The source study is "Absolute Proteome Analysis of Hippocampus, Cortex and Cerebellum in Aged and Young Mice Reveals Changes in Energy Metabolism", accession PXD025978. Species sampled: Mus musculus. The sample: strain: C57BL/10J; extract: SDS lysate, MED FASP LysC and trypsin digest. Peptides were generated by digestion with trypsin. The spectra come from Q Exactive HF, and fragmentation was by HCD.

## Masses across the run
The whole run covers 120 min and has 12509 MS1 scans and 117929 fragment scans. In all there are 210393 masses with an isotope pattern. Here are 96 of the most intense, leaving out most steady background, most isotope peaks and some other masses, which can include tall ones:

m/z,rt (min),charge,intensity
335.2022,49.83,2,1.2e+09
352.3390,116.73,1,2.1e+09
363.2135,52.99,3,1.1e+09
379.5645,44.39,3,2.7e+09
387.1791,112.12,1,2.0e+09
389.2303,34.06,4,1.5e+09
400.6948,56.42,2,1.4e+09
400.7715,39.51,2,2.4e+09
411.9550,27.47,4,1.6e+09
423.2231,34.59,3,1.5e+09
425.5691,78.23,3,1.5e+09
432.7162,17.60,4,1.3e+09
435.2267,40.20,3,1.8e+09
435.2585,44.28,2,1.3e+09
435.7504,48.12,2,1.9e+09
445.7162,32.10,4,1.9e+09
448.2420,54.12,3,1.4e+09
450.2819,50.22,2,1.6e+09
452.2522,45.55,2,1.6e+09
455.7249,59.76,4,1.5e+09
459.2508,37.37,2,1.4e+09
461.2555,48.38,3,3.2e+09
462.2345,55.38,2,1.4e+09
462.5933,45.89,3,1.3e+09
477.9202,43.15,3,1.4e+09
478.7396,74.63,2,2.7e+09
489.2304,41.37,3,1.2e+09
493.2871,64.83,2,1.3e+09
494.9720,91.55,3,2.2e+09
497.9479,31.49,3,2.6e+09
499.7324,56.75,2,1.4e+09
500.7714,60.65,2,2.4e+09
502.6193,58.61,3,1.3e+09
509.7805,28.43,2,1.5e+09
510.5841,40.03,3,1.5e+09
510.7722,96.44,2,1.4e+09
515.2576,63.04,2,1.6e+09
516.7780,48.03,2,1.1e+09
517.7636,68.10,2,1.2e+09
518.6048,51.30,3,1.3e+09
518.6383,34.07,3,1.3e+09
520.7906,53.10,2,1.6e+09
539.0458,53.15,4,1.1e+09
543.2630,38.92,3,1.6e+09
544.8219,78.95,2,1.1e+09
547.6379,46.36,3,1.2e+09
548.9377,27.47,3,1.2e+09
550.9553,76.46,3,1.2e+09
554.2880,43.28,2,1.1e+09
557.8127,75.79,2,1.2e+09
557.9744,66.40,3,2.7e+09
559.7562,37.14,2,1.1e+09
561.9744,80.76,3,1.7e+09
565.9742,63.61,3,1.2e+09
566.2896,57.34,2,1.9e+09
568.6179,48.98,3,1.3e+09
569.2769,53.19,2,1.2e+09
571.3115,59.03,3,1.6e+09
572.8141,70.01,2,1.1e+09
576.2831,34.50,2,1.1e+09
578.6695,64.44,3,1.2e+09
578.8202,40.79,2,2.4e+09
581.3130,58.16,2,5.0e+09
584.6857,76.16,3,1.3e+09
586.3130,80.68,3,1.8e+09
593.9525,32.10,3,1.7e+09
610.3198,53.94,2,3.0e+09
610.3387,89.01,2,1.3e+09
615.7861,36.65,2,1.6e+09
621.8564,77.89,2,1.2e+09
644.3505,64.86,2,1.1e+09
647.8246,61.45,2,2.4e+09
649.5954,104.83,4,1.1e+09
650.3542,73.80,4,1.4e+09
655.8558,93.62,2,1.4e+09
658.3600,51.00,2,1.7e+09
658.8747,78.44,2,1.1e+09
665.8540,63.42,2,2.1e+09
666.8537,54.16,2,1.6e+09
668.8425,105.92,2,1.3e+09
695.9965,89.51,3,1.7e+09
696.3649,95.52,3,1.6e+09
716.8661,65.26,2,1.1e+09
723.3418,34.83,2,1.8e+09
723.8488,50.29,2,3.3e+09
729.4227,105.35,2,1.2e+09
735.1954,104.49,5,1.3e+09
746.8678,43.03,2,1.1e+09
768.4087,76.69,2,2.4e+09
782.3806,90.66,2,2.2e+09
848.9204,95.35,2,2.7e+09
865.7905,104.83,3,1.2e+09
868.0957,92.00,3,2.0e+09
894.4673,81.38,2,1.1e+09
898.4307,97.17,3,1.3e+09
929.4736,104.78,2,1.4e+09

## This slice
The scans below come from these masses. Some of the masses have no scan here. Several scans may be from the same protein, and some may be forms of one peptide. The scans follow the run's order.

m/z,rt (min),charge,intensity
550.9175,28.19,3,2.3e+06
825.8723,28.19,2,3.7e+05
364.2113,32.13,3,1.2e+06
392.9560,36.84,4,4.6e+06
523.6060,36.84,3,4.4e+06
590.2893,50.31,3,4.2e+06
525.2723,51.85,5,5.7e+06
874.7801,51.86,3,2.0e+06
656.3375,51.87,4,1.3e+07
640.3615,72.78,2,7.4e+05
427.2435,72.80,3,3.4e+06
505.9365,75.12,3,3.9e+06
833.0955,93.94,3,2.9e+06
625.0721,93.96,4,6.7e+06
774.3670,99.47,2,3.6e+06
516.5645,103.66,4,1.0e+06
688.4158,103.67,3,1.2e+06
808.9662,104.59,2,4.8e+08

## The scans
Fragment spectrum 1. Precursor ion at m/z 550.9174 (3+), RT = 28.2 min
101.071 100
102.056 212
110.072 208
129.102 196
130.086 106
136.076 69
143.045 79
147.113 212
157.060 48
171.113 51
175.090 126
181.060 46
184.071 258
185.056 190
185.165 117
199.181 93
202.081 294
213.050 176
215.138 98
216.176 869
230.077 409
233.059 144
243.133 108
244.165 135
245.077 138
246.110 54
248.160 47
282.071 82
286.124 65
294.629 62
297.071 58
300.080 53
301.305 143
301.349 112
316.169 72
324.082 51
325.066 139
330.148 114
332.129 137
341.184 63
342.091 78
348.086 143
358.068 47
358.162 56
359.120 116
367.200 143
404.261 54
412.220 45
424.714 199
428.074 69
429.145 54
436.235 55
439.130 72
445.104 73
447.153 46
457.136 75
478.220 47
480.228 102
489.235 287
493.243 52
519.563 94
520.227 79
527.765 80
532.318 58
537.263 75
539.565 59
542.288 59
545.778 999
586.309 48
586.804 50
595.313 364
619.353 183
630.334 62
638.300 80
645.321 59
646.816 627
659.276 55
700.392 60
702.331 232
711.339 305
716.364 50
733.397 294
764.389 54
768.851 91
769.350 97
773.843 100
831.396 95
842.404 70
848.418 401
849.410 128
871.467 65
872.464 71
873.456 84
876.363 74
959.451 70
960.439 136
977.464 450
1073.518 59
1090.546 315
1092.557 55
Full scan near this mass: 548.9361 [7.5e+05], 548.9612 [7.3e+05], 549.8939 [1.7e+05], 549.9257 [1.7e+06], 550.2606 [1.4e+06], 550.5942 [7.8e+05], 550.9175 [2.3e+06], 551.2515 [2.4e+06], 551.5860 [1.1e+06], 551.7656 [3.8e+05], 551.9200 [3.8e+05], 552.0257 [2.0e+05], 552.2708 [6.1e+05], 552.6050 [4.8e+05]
Peaks accounted for: 101.07 (imm Q), 102.06 (imm E), 129.10 (y1-H2O), 130.09 (y1-NH3), 147.11 (y1), 202.08 (a2), 213.05 (b2-NH3), 215.14 (internal LE-CO), 230.08 (b2), 233.06 (internal EC), 243.13 (internal LE), 245.08 (internal DE), 248.16 (y2), 316.17 (internal CVL), 332.13 (internal ECV), 342.09 (b3-NH3), 348.09 (internal DEC), 358.16 (internal LED), 359.12 (b3), 367.20 (y6^2+), 404.26 (y3), 424.71 (y7^2+), 445.10 (b4-NH3), 447.15 (internal DECV), 480.23 (y8-H2O^2+), 489.24 (y8^2+), 532.32 (y4), 537.26 (y9-NH3^2+), 545.78 (y9^2+), 586.31 (y10-H2O^2+), 586.80 (y10-NH3^2+), 595.31 (y10^2+), 619.35 (y5), 638.30 (y11-NH3^2+), 646.82 (y11^2+), 702.33 (y12-H2O^2+), 711.34 (y12^2+), 716.36 (y6-NH3), 733.40 (y6), 768.85 (y13^2+), 769.35 (y13^2+ isotope), 831.40 (y7-NH3), 848.42 (y7), 959.45 (y8-H2O), 960.44 (y8-NH3), 977.46 (y8), 1073.52 (y9-NH3), 1090.55 (y9)
Possible peptides:
  NDECVLEDNSQRTK | 99%
Source protein: Microtubule-actin cross-linking factor 1, isoforms 1/2/3/4 (Macf1, Q9QXZ0)

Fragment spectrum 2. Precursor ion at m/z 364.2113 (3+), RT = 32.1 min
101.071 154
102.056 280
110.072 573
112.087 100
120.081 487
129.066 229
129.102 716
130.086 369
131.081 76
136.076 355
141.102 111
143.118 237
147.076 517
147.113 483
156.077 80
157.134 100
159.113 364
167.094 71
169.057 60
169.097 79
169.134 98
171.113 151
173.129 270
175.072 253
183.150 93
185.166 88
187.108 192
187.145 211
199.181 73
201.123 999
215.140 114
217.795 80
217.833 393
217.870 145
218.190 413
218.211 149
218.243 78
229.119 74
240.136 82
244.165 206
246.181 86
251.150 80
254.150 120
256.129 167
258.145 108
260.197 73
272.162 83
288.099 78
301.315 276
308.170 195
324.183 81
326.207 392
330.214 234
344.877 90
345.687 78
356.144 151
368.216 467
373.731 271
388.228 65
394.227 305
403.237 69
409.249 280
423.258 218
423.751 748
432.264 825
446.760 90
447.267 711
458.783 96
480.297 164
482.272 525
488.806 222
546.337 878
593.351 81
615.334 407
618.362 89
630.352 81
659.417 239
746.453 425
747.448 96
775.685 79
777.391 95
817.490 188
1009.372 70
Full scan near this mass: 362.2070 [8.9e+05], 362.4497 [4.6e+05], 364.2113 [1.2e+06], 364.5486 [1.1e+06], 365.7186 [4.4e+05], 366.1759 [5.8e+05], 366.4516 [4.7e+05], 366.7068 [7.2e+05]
Peaks accounted for: 112.09 (imm R-NH3), 129.10 (y1-H2O), 130.09 (y1-NH3), 147.08 (a2), 147.11 (y1), 175.07 (b2), 240.14 (internal SVA-H2O), 254.15 (internal ASL-H2O), 256.13 (b3-H2O), 258.15 (internal SVA), 272.16 (internal ASL), 330.21 (y6^2+), 373.73 (y7^2+), 409.25 (y8^2+), 447.27 (y4), 458.78 (y9^2+), 546.34 (y5), 659.42 (y6), 746.45 (y7), 817.49 (y8)
Possible peptides:
  SSVASLVGRSK | 99%
Source protein: Microtubule-actin cross-linking factor 1, isoforms 1/2/3/4 (Macf1, Q9QXZ0)

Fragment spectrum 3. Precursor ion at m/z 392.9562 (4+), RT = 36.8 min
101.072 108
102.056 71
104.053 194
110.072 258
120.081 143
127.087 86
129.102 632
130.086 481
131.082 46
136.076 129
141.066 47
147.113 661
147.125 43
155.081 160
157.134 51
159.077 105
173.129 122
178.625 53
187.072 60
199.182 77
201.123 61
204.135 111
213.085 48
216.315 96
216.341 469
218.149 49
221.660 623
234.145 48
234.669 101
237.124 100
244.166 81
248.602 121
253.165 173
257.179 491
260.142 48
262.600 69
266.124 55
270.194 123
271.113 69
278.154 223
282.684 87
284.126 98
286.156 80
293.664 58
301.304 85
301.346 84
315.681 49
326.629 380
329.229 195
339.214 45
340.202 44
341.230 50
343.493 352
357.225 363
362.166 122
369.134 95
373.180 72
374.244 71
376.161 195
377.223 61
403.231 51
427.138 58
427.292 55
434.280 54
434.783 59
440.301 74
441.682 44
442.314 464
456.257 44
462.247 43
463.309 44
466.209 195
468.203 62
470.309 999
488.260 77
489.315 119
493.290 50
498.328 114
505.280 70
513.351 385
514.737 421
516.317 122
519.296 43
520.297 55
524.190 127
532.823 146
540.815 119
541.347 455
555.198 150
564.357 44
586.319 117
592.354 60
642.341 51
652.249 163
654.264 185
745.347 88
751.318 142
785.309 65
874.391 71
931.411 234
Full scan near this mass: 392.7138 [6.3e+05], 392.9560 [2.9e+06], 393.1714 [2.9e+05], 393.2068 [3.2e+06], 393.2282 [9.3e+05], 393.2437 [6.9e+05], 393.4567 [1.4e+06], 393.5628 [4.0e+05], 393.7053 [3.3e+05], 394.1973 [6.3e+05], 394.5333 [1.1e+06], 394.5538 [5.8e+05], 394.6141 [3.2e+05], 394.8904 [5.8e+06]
Peaks accounted for: 101.07 (imm Q), 102.06 (imm E), 104.05 (imm M), 110.07 (imm H), 127.09 (b2-NH3^2+), 129.10 (y1-H2O), 130.09 (y1-NH3), 147.11 (y1), 253.17 (b2-NH3), 260.14 (y2-H2O), 270.19 (b2), 278.15 (y2), 284.13 (internal PGE), 329.23 (a3), 339.21 (b3-H2O), 340.20 (b3-NH3), 343.49 (y9^3+), 357.23 (b3), 369.13 (internal CHQ), 373.18 (y6^2+), 377.22 (y3), 427.14 (internal GECH), 442.31 (a4), 466.21 (y8^2+), 468.20 (internal CHQV), 470.31 (b4), 488.26 (y4-NH3), 505.28 (y4), 513.35 (a5), 514.74 (y9^2+), 524.19 (internal PGECH), 541.35 (b5), 642.34 (y5), 652.25 (internal PGECHQ), 745.35 (y6), 874.39 (y7), 931.41 (y8)
Possible peptides:
  LRSLAPGECHQVMK | 99%
Source protein: Microtubule-actin cross-linking factor 1, isoforms 1/2/3/4 (Macf1, Q9QXZ0)

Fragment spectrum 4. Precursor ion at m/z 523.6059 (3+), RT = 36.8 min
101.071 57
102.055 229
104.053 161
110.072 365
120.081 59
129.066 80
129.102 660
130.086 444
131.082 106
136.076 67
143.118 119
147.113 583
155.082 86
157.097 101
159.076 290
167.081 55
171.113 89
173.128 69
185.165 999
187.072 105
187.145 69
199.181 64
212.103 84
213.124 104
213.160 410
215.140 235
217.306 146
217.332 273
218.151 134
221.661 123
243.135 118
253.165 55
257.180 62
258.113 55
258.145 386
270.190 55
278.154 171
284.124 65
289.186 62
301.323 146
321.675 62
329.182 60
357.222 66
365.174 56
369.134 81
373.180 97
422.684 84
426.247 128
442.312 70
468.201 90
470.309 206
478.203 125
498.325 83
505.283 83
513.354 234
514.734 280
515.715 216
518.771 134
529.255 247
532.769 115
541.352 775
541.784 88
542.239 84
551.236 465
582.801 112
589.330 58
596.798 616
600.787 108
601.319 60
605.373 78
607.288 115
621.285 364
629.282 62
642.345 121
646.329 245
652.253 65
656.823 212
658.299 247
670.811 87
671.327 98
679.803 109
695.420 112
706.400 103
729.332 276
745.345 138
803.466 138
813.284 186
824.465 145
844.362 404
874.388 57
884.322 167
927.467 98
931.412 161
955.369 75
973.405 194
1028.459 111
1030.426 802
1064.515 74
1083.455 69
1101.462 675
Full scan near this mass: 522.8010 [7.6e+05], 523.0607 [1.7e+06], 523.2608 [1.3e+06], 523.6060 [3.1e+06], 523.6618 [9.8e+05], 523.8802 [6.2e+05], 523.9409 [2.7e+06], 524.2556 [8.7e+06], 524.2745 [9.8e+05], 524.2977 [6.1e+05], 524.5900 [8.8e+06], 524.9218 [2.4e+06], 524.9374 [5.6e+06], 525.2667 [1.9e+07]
The same neutral mass as scan 3, in a different charge state and at about the same time. Shared peaks include that scan's y2, y4, y5, y6, y6^2+, y7, y8 and y9^2+.
Peaks accounted for: 101.07 (imm Q), 102.06 (imm E), 104.05 (imm M), 110.07 (imm H), 129.10 (y1-H2O), 130.09 (y1-NH3), 147.11 (y1), 253.17 (b2-NH3), 270.19 (b2), 278.15 (y2), 284.12 (internal PGE), 321.68 (y5^2+), 357.22 (b3), 369.13 (internal CHQ), 373.18 (y6^2+), 442.31 (a4), 468.20 (internal CHQV), 470.31 (b4), 505.28 (y4), 513.35 (a5), 514.73 (y9^2+), 532.77 (b10^2+), 541.35 (b5), 596.80 (b11^2+), 642.35 (y5), 646.33 (b12^2+), 652.25 (internal PGECHQ), 695.42 (b7), 745.35 (y6), 824.47 (b8), 874.39 (y7), 927.47 (b9), 931.41 (y8), 1028.46 (y9), 1064.52 (b10)
Possible peptides:
  LRSLAPGECHQVMK | 99%
Source protein: Microtubule-actin cross-linking factor 1, isoforms 1/2/3/4 (Macf1, Q9QXZ0)
Probably co-isolated: VLTGVAGEDAECHAAK (3+), giving 213.16 (b2), 218.15 (y2), 289.19 (y3), 426.25 (y4), 529.26 (y5), 658.30 (y6), 729.33 (y7), 844.36 (y8), 973.41 (y9), 1030.43 (y10), 1101.46 (y11)

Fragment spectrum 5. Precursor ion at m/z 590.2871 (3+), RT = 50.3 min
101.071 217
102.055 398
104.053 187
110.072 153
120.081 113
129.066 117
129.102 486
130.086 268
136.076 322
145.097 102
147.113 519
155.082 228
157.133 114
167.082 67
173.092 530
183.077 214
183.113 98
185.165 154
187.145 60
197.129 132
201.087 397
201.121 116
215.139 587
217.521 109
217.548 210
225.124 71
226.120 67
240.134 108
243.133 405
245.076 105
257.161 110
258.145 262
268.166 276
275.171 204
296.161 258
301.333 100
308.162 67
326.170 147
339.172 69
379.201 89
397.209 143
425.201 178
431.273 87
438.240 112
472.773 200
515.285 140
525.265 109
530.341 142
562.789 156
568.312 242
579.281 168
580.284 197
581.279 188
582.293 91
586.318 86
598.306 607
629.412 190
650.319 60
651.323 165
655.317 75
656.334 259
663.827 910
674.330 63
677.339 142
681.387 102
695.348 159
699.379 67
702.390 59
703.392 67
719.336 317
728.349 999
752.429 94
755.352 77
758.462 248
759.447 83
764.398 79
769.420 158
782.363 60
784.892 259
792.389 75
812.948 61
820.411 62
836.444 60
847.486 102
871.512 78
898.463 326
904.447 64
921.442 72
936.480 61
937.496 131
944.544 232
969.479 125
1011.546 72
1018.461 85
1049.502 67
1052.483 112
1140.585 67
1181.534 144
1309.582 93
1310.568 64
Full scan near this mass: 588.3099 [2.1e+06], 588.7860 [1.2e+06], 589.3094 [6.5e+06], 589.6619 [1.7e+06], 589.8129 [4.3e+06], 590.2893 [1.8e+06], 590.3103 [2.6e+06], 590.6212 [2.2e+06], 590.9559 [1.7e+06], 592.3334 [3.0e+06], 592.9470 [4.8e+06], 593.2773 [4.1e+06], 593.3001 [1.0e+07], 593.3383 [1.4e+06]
Peaks accounted for: 101.07 (imm Q), 102.06 (a1), 104.05 (imm M), 129.10 (y1-H2O), 130.09 (y1-NH3), 136.08 (imm Y), 147.11 (y1), 173.09 (a2), 183.08 (b2-H2O), 201.09 (b2), 215.14 (internal IE-CO), 225.12 (internal IE-H2O), 243.13 (internal IE), 257.16 (y2-H2O), 258.15 (y2-NH3), 275.17 (y2), 296.16 (b3-H2O), 425.20 (b4-H2O), 525.27 (y4), 562.79 (y9^2+), 598.31 (y10^2+), 655.32 (y11-NH3^2+), 663.83 (y11^2+), 728.35 (y12^2+), 782.36 (y6), 784.89 (y13^2+), 820.41 (y14^2+), 969.48 (b9-H2O)
Possible peptides:
  EAIEMASRVEQSYQK | 99%
Source protein: Microtubule-actin cross-linking factor 1, isoforms 1/2/3/4 (Macf1, Q9QXZ0)
Probably co-isolated: IRQEEIEIEVVQRK (3+), giving 431.27 (y3), 530.34 (y4), 629.41 (y5), 656.33 (b5), 769.42 (b6), 898.46 (b7), 1011.55 (b8), 1140.59 (b9)

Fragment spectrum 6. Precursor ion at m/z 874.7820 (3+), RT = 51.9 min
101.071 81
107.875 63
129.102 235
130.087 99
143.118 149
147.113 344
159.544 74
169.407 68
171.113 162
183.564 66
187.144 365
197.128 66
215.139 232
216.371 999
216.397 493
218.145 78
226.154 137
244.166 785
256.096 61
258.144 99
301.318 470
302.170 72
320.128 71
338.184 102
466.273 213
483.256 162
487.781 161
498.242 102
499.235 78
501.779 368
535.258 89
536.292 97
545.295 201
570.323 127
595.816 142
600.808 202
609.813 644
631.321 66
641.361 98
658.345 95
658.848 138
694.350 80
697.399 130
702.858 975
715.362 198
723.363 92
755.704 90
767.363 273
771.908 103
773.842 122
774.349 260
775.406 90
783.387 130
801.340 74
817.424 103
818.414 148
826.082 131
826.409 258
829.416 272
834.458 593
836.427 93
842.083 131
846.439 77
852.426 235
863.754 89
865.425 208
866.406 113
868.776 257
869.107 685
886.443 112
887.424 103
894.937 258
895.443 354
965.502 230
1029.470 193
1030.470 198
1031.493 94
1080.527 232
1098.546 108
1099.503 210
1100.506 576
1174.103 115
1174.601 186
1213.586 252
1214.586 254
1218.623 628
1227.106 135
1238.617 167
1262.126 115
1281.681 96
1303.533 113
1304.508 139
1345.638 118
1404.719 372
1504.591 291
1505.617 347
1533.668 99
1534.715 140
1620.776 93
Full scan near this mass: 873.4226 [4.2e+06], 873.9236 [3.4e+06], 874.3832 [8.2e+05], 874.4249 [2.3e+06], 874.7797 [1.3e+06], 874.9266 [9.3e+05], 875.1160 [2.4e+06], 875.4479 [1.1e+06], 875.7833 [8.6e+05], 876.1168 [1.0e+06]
Peaks accounted for: 101.07 (imm Q), 129.10 (y1-H2O), 130.09 (y1-NH3), 143.12 (a2), 147.11 (y1), 171.11 (b2), 258.14 (y2-H2O), 483.26 (y7^2+), 501.78 (b9^2+), 536.29 (b10-H2O^2+), 545.30 (b10^2+), 600.81 (b11-H2O^2+), 609.81 (b11^2+), 658.35 (b12^2+), 658.85 (b12^2+ isotope), 694.35 (y11-NH3^2+), 697.40 (b6), 702.86 (y11^2+), 715.36 (b13^2+), 771.91 (b14^2+), 817.42 (b7-NH3), 829.42 (b15^2+), 834.46 (b7), 852.43 (y6), 868.78 (p-H2O^3+), 869.11 (p-NH3^3+), 886.44 (y15-NH3^2+), 894.94 (y15^2+), 895.44 (y15^2+ isotope), 965.50 (y7), 1080.53 (y8), 1174.10 (b20^2+), 1174.60 (b20^2+ isotope), 1218.62 (b11), 1238.62 (b21^2+), 1262.13 (y21^2+), 1404.72 (y11), 1620.78 (y13)
Possible peptides:
  VAEQLRHPASEPNLDLERYQEK | 99%
Source protein: Microtubule-actin cross-linking factor 1, isoforms 1/2/3/4 (Macf1, Q9QXZ0)
Probably co-isolated: TLSTMIASDTSGDYRK (2+), giving 215.14 (b2), 302.17 (b3), 466.27 (y3), 826.41 (y7), 1099.50 (y10)

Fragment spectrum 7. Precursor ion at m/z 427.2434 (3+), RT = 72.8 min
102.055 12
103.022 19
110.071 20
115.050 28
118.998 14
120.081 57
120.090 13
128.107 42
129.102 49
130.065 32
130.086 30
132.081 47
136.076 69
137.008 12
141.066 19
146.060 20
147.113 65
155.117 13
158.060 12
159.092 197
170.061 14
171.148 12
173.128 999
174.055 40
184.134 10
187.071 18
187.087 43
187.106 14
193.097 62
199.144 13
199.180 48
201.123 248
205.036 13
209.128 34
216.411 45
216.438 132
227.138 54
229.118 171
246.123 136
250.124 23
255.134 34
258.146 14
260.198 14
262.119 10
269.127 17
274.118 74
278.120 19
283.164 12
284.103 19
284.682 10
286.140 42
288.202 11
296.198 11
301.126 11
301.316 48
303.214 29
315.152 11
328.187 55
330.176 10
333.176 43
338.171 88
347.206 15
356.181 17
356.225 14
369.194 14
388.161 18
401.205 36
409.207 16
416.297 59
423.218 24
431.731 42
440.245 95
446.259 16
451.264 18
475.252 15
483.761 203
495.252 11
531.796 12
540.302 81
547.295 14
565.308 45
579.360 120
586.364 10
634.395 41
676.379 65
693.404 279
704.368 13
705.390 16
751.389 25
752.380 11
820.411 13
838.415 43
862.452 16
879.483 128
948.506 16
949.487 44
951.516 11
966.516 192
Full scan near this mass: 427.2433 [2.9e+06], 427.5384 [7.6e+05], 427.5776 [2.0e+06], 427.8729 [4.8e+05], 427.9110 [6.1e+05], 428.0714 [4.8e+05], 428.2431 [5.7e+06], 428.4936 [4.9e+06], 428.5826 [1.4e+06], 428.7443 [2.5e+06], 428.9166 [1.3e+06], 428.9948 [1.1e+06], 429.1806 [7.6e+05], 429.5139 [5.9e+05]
Peaks accounted for: 129.10 (y1-H2O), 130.09 (y1-NH3), 136.08 (imm Y), 147.11 (y1), 159.09 (imm W), 173.13 (a2), 201.12 (b2), 246.12 (internal SW-CO), 274.12 (internal SW), 296.20 (b3-H2O), 303.21 (y2), 347.21 (y5^2+), 388.16 (internal SWN), 416.30 (y3), 431.73 (y6-NH3^2+), 440.25 (y6^2+), 475.25 (y7-NH3^2+), 483.76 (y7^2+), 540.30 (y8^2+), 547.30 (internal NYLR), 579.36 (y4), 676.38 (y5-NH3), 693.40 (y5), 862.45 (y6-NH3), 879.48 (y6), 948.51 (y7-H2O), 949.49 (y7-NH3), 966.52 (y7)
Possible peptides:
  SLISWNYLRK | 99%
Source protein: Microtubule-actin cross-linking factor 1, isoforms 1/2/3/4 (Macf1, Q9QXZ0)

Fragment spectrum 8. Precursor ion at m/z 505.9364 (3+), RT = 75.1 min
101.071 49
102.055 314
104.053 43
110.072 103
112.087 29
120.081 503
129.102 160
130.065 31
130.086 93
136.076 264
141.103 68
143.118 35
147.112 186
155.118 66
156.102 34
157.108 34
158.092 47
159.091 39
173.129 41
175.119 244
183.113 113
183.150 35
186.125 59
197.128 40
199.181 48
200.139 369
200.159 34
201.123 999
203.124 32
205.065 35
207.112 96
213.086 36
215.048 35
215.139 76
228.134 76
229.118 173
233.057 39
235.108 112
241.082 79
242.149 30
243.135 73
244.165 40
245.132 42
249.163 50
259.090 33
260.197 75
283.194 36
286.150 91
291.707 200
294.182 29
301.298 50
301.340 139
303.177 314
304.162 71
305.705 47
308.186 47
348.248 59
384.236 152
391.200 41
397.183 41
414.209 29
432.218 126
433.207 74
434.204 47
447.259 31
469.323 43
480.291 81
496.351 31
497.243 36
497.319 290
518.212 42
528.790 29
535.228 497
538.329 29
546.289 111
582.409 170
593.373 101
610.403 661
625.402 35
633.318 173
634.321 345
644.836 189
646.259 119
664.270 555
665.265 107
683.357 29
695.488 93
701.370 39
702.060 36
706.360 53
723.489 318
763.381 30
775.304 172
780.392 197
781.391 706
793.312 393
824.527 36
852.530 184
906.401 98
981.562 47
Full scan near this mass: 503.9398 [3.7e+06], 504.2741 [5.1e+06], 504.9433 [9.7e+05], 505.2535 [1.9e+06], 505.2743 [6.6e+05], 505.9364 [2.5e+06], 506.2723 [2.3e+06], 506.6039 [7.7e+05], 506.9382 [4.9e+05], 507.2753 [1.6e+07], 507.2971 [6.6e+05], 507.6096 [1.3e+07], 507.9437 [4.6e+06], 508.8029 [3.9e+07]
Peaks accounted for: 101.07 (imm Q), 102.06 (imm E), 112.09 (imm R-NH3), 157.11 (y1-H2O), 158.09 (y1-NH3), 175.12 (y1), 200.14 (a2), 205.07 (internal EC-CO), 215.05 (internal EC-H2O), 215.14 (internal LE-CO), 228.13 (b2), 233.06 (internal EC), 241.08 (internal EE-H2O), 243.14 (internal LE), 249.16 (b4^2+), 259.09 (internal EE), 286.15 (y2-NH3), 303.18 (y2), 305.71 (b5^2+), 384.24 (b3), 414.21 (y3-H2O), 432.22 (y3), 469.32 (a4), 480.29 (b4-NH3), 497.32 (b4), 535.23 (y4), 582.41 (a5), 593.37 (b5-NH3), 610.40 (b5), 644.84 (y10^2+), 646.26 (y5-H2O), 664.27 (y5), 695.49 (a6), 723.49 (b6), 775.30 (y6-H2O), 793.31 (y6), 852.53 (b7), 906.40 (y7), 981.56 (b8)
Possible peptides:
  NIRLLLEECEQR | 99%
Source protein: Microtubule-actin cross-linking factor 1, isoforms 1/2/3/4 (Macf1, Q9QXZ0)

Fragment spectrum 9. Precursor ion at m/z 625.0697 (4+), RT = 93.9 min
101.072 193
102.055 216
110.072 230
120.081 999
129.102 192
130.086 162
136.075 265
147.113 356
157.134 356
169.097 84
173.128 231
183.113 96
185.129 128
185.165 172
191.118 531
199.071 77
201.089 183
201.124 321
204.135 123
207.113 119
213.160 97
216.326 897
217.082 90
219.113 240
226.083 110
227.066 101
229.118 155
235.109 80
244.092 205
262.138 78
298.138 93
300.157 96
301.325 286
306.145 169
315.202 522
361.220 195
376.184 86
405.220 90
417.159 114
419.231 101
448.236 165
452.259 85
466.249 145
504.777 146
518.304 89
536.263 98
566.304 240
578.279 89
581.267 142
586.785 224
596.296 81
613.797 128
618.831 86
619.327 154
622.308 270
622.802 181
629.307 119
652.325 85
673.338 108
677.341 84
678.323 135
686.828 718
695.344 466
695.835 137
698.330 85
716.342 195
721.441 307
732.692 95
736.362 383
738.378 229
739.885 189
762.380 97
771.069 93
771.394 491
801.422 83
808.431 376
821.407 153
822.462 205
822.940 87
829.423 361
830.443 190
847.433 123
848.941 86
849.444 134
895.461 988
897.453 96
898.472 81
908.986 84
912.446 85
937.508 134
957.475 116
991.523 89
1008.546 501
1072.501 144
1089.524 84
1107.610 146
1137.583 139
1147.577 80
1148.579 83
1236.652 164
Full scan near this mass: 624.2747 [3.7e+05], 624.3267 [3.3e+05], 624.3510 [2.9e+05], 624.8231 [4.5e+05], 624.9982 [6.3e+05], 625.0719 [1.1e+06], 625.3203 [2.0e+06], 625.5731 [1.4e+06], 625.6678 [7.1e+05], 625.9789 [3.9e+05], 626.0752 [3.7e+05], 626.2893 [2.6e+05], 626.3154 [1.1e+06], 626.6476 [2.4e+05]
Peaks accounted for: 101.07 (a1), 102.06 (imm E), 110.07 (imm H), 120.08 (imm F), 129.10 (y1-H2O), 130.09 (y1-NH3), 147.11 (y1), 169.10 (internal PA), 185.17 (internal VL-CO), 199.07 (internal DT-H2O), 201.09 (internal AE), 201.12 (y2-NH3), 213.16 (internal VL), 217.08 (internal DT), 226.08 (b2-H2O), 227.07 (b2-NH3), 229.12 (internal EV), 244.09 (b2), 300.16 (internal AEV), 315.20 (y3), 417.16 (internal DTAE), 448.24 (y8^2+), 452.26 (y4), 504.78 (y9^2+), 536.26 (b9-H2O^2+), 566.30 (y5), 586.79 (b10-H2O^2+), 618.83 (y11^2+), 622.31 (b11-H2O^2+), 622.80 (b11-NH3^2+), 629.31 (b5-NH3), 677.34 (y6-H2O), 678.32 (y6-NH3), 686.83 (b12-H2O^2+), 695.34 (y6), 695.84 (b12^2+), 716.34 (b6-NH3), 736.36 (b13-H2O^2+), 762.38 (y14^2+), 808.43 (y7), 829.42 (b7-NH3), 895.46 (y8), 957.48 (b8-NH3), 991.52 (y9-NH3), 1008.55 (y9), 1072.50 (b9-NH3), 1089.52 (b9), 1107.61 (y10), 1236.65 (y11)
Possible peptides:
  QDVFRSLQDTAEVLSLENHPAK | 99%
Source protein: Microtubule-actin cross-linking factor 1, isoforms 1/2/3/4 (Macf1, Q9QXZ0)

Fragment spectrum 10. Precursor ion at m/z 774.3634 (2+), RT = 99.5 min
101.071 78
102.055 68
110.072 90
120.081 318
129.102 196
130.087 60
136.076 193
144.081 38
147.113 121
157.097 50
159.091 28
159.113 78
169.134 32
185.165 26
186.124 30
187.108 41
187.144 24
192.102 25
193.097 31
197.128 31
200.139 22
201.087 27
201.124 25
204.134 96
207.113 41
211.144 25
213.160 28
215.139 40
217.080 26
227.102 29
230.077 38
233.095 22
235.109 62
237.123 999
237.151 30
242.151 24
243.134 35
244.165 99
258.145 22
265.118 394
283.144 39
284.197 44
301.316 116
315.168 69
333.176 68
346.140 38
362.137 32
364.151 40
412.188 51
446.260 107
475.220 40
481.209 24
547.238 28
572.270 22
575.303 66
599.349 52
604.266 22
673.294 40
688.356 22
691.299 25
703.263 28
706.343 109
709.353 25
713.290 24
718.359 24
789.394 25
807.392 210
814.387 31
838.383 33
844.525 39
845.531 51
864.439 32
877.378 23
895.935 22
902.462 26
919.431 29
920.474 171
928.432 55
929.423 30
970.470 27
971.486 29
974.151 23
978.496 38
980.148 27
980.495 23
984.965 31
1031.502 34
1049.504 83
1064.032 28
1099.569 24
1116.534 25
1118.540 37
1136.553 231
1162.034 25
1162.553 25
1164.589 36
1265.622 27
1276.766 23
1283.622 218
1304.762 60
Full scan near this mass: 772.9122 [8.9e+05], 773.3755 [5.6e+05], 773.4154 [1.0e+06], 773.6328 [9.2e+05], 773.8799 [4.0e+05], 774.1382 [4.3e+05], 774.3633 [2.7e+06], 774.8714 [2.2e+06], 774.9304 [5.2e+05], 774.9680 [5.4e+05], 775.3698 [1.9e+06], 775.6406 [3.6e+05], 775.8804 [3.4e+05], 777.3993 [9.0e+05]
Peaks accounted for: 102.06 (imm E), 120.08 (imm F), 129.10 (y1-H2O), 130.09 (y1-NH3), 136.08 (imm Y), 147.11 (y1), 186.12 (y2-H2O), 187.11 (y2-NH3), 187.14 (internal LT-CO), 197.13 (internal LT-H2O), 204.13 (y2), 207.11 (internal FS-CO), 215.14 (internal LT), 217.08 (internal SE), 233.10 (internal TM), 235.11 (internal FS), 237.12 (a2), 243.13 (internal EL), 265.12 (b2), 315.17 (y3-H2O), 333.18 (y3), 346.14 (internal FSE-H2O), 362.14 (internal TME), 364.15 (internal FSE), 412.19 (b3), 446.26 (y4), 475.22 (internal ELTM), 481.21 (b4-H2O), 575.30 (y5), 706.34 (y6), 807.39 (y7), 902.46 (y8-H2O), 920.47 (y8), 1031.50 (y9-H2O), 1118.54 (y10-H2O), 1136.55 (y10), 1283.62 (y11)
Possible peptides:
  TYFSELTMELEGK | 90%
Source protein: Microtubule-actin cross-linking factor 1, isoforms 1/2/3/4 (Macf1, Q9QXZ0)

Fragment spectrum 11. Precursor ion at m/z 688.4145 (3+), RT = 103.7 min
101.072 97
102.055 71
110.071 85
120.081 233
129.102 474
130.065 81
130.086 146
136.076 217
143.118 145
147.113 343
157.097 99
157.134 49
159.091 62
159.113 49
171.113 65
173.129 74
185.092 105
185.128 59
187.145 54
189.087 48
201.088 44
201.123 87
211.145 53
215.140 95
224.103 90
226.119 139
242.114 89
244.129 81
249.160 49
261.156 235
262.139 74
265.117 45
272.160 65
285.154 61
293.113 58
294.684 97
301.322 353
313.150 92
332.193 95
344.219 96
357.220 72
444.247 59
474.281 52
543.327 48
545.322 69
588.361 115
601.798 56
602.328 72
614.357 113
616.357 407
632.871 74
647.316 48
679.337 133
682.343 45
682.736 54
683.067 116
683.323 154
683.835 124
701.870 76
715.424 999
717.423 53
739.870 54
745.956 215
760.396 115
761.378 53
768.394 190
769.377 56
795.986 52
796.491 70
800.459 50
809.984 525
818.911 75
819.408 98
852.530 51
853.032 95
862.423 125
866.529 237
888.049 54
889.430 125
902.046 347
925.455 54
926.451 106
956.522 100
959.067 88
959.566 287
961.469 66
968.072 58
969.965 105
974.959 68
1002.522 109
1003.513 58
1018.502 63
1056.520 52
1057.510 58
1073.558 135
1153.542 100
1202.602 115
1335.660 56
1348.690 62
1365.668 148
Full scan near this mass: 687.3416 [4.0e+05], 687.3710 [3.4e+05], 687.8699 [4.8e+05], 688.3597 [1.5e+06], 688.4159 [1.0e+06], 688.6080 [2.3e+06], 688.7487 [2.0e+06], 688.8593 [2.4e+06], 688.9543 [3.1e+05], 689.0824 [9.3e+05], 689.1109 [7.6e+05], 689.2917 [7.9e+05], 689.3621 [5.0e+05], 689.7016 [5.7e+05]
Peaks accounted for: 101.07 (imm Q), 102.06 (imm E), 129.10 (y1-H2O), 130.09 (y1-NH3), 147.11 (y1), 173.13 (a2), 201.12 (b2), 244.13 (y2-NH3), 261.16 (y2), 332.19 (y3), 357.22 (b3), 632.87 (b11^2+), 682.74 (p-NH3^3+), 683.07 (p-NH3^3+ isotope), 745.96 (b13^2+), 809.98 (b14^2+), 866.53 (b15^2+), 902.05 (b16^2+), 959.07 (b17^2+)
Possible peptides:
  SLRPAVERLELLLQIANK | 90%
Source protein: Microtubule-actin cross-linking factor 1, isoforms 1/2/3/4 (Macf1, Q9QXZ0)
Probably co-isolated: GLFRAAVPSGASTGIYEALELRDNDK (4+), giving 171.11 (b2), 262.14 (y2), 474.28 (b4), 545.32 (b5), 616.36 (b6), 715.42 (b7), 760.40 (y6), 1002.52 (y8), 1073.56 (y9), 1202.60 (y10), 1365.67 (y11)

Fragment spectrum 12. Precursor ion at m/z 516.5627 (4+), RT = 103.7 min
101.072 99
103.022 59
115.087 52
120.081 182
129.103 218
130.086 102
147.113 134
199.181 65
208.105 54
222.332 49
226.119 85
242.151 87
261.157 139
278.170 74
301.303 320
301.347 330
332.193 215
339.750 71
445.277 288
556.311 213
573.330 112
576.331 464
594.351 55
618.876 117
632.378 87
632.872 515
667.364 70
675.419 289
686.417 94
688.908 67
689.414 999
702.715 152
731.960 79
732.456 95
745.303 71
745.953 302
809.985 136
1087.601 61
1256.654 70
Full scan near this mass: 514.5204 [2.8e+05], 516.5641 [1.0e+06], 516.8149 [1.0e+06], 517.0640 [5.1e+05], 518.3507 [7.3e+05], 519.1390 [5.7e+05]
The same neutral mass as scan 11, at another charge and at about the same time. Recurring here: scan 11's b11^2+, b13^2+, b14^2+, y1, y2 and y3.
Peaks accounted for: 101.07 (imm Q), 129.10 (y1-H2O), 130.09 (y1-NH3), 147.11 (y1), 242.15 (internal LQ), 261.16 (y2), 332.19 (y3), 445.28 (y4), 556.31 (y5-NH3), 573.33 (y5), 576.33 (b10^2+), 632.87 (b11^2+), 686.42 (y6), 689.41 (b12^2+), 745.95 (b13^2+), 809.99 (b14^2+)
Possible peptides:
  SLRPAVERLELLLQIANK | 90%
Source protein: Microtubule-actin cross-linking factor 1, isoforms 1/2/3/4 (Macf1, Q9QXZ0)

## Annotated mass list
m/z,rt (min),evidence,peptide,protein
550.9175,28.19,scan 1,NDECVLEDNSQRTK,Macf1
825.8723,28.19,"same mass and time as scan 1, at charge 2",NDECVLEDNSQRTK,Macf1
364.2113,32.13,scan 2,SSVASLVGRSK,Macf1
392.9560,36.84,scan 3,LRSLAPGECHQVMK,Macf1
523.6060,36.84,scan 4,LRSLAPGECHQVMK,Macf1
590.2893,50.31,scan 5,EAIEMASRVEQSYQK,Macf1
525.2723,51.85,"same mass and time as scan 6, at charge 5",VAEQLRHPASEPNLDLERYQEK,Macf1
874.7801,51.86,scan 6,VAEQLRHPASEPNLDLERYQEK,Macf1
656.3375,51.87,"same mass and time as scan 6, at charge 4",VAEQLRHPASEPNLDLERYQEK,Macf1
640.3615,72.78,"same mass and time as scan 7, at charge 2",SLISWNYLRK,Macf1
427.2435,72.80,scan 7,SLISWNYLRK,Macf1
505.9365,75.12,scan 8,NIRLLLEECEQR,Macf1
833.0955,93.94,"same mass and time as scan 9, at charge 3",QDVFRSLQDTAEVLSLENHPAK,Macf1
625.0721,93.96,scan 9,QDVFRSLQDTAEVLSLENHPAK,Macf1
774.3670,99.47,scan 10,TYFSELTMELEGK,Macf1
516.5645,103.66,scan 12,SLRPAVERLELLLQIANK,Macf1
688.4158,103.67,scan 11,SLRPAVERLELLLQIANK,Macf1
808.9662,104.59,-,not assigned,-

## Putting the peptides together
- Scans 1, 2, 3, 4, 5, 6, 7, 8, 9, 10, 11 and 12: 10 peptides of Microtubule-actin cross-linking factor 1, isoforms 1/2/3/4 (Macf1, Q9QXZ0). These scans cover residues 418-435, 720-754, 843-853, 889-902, 928-942, 956-965, 978-991, 1055-1066 and 1227-1248 of its 7354 residues.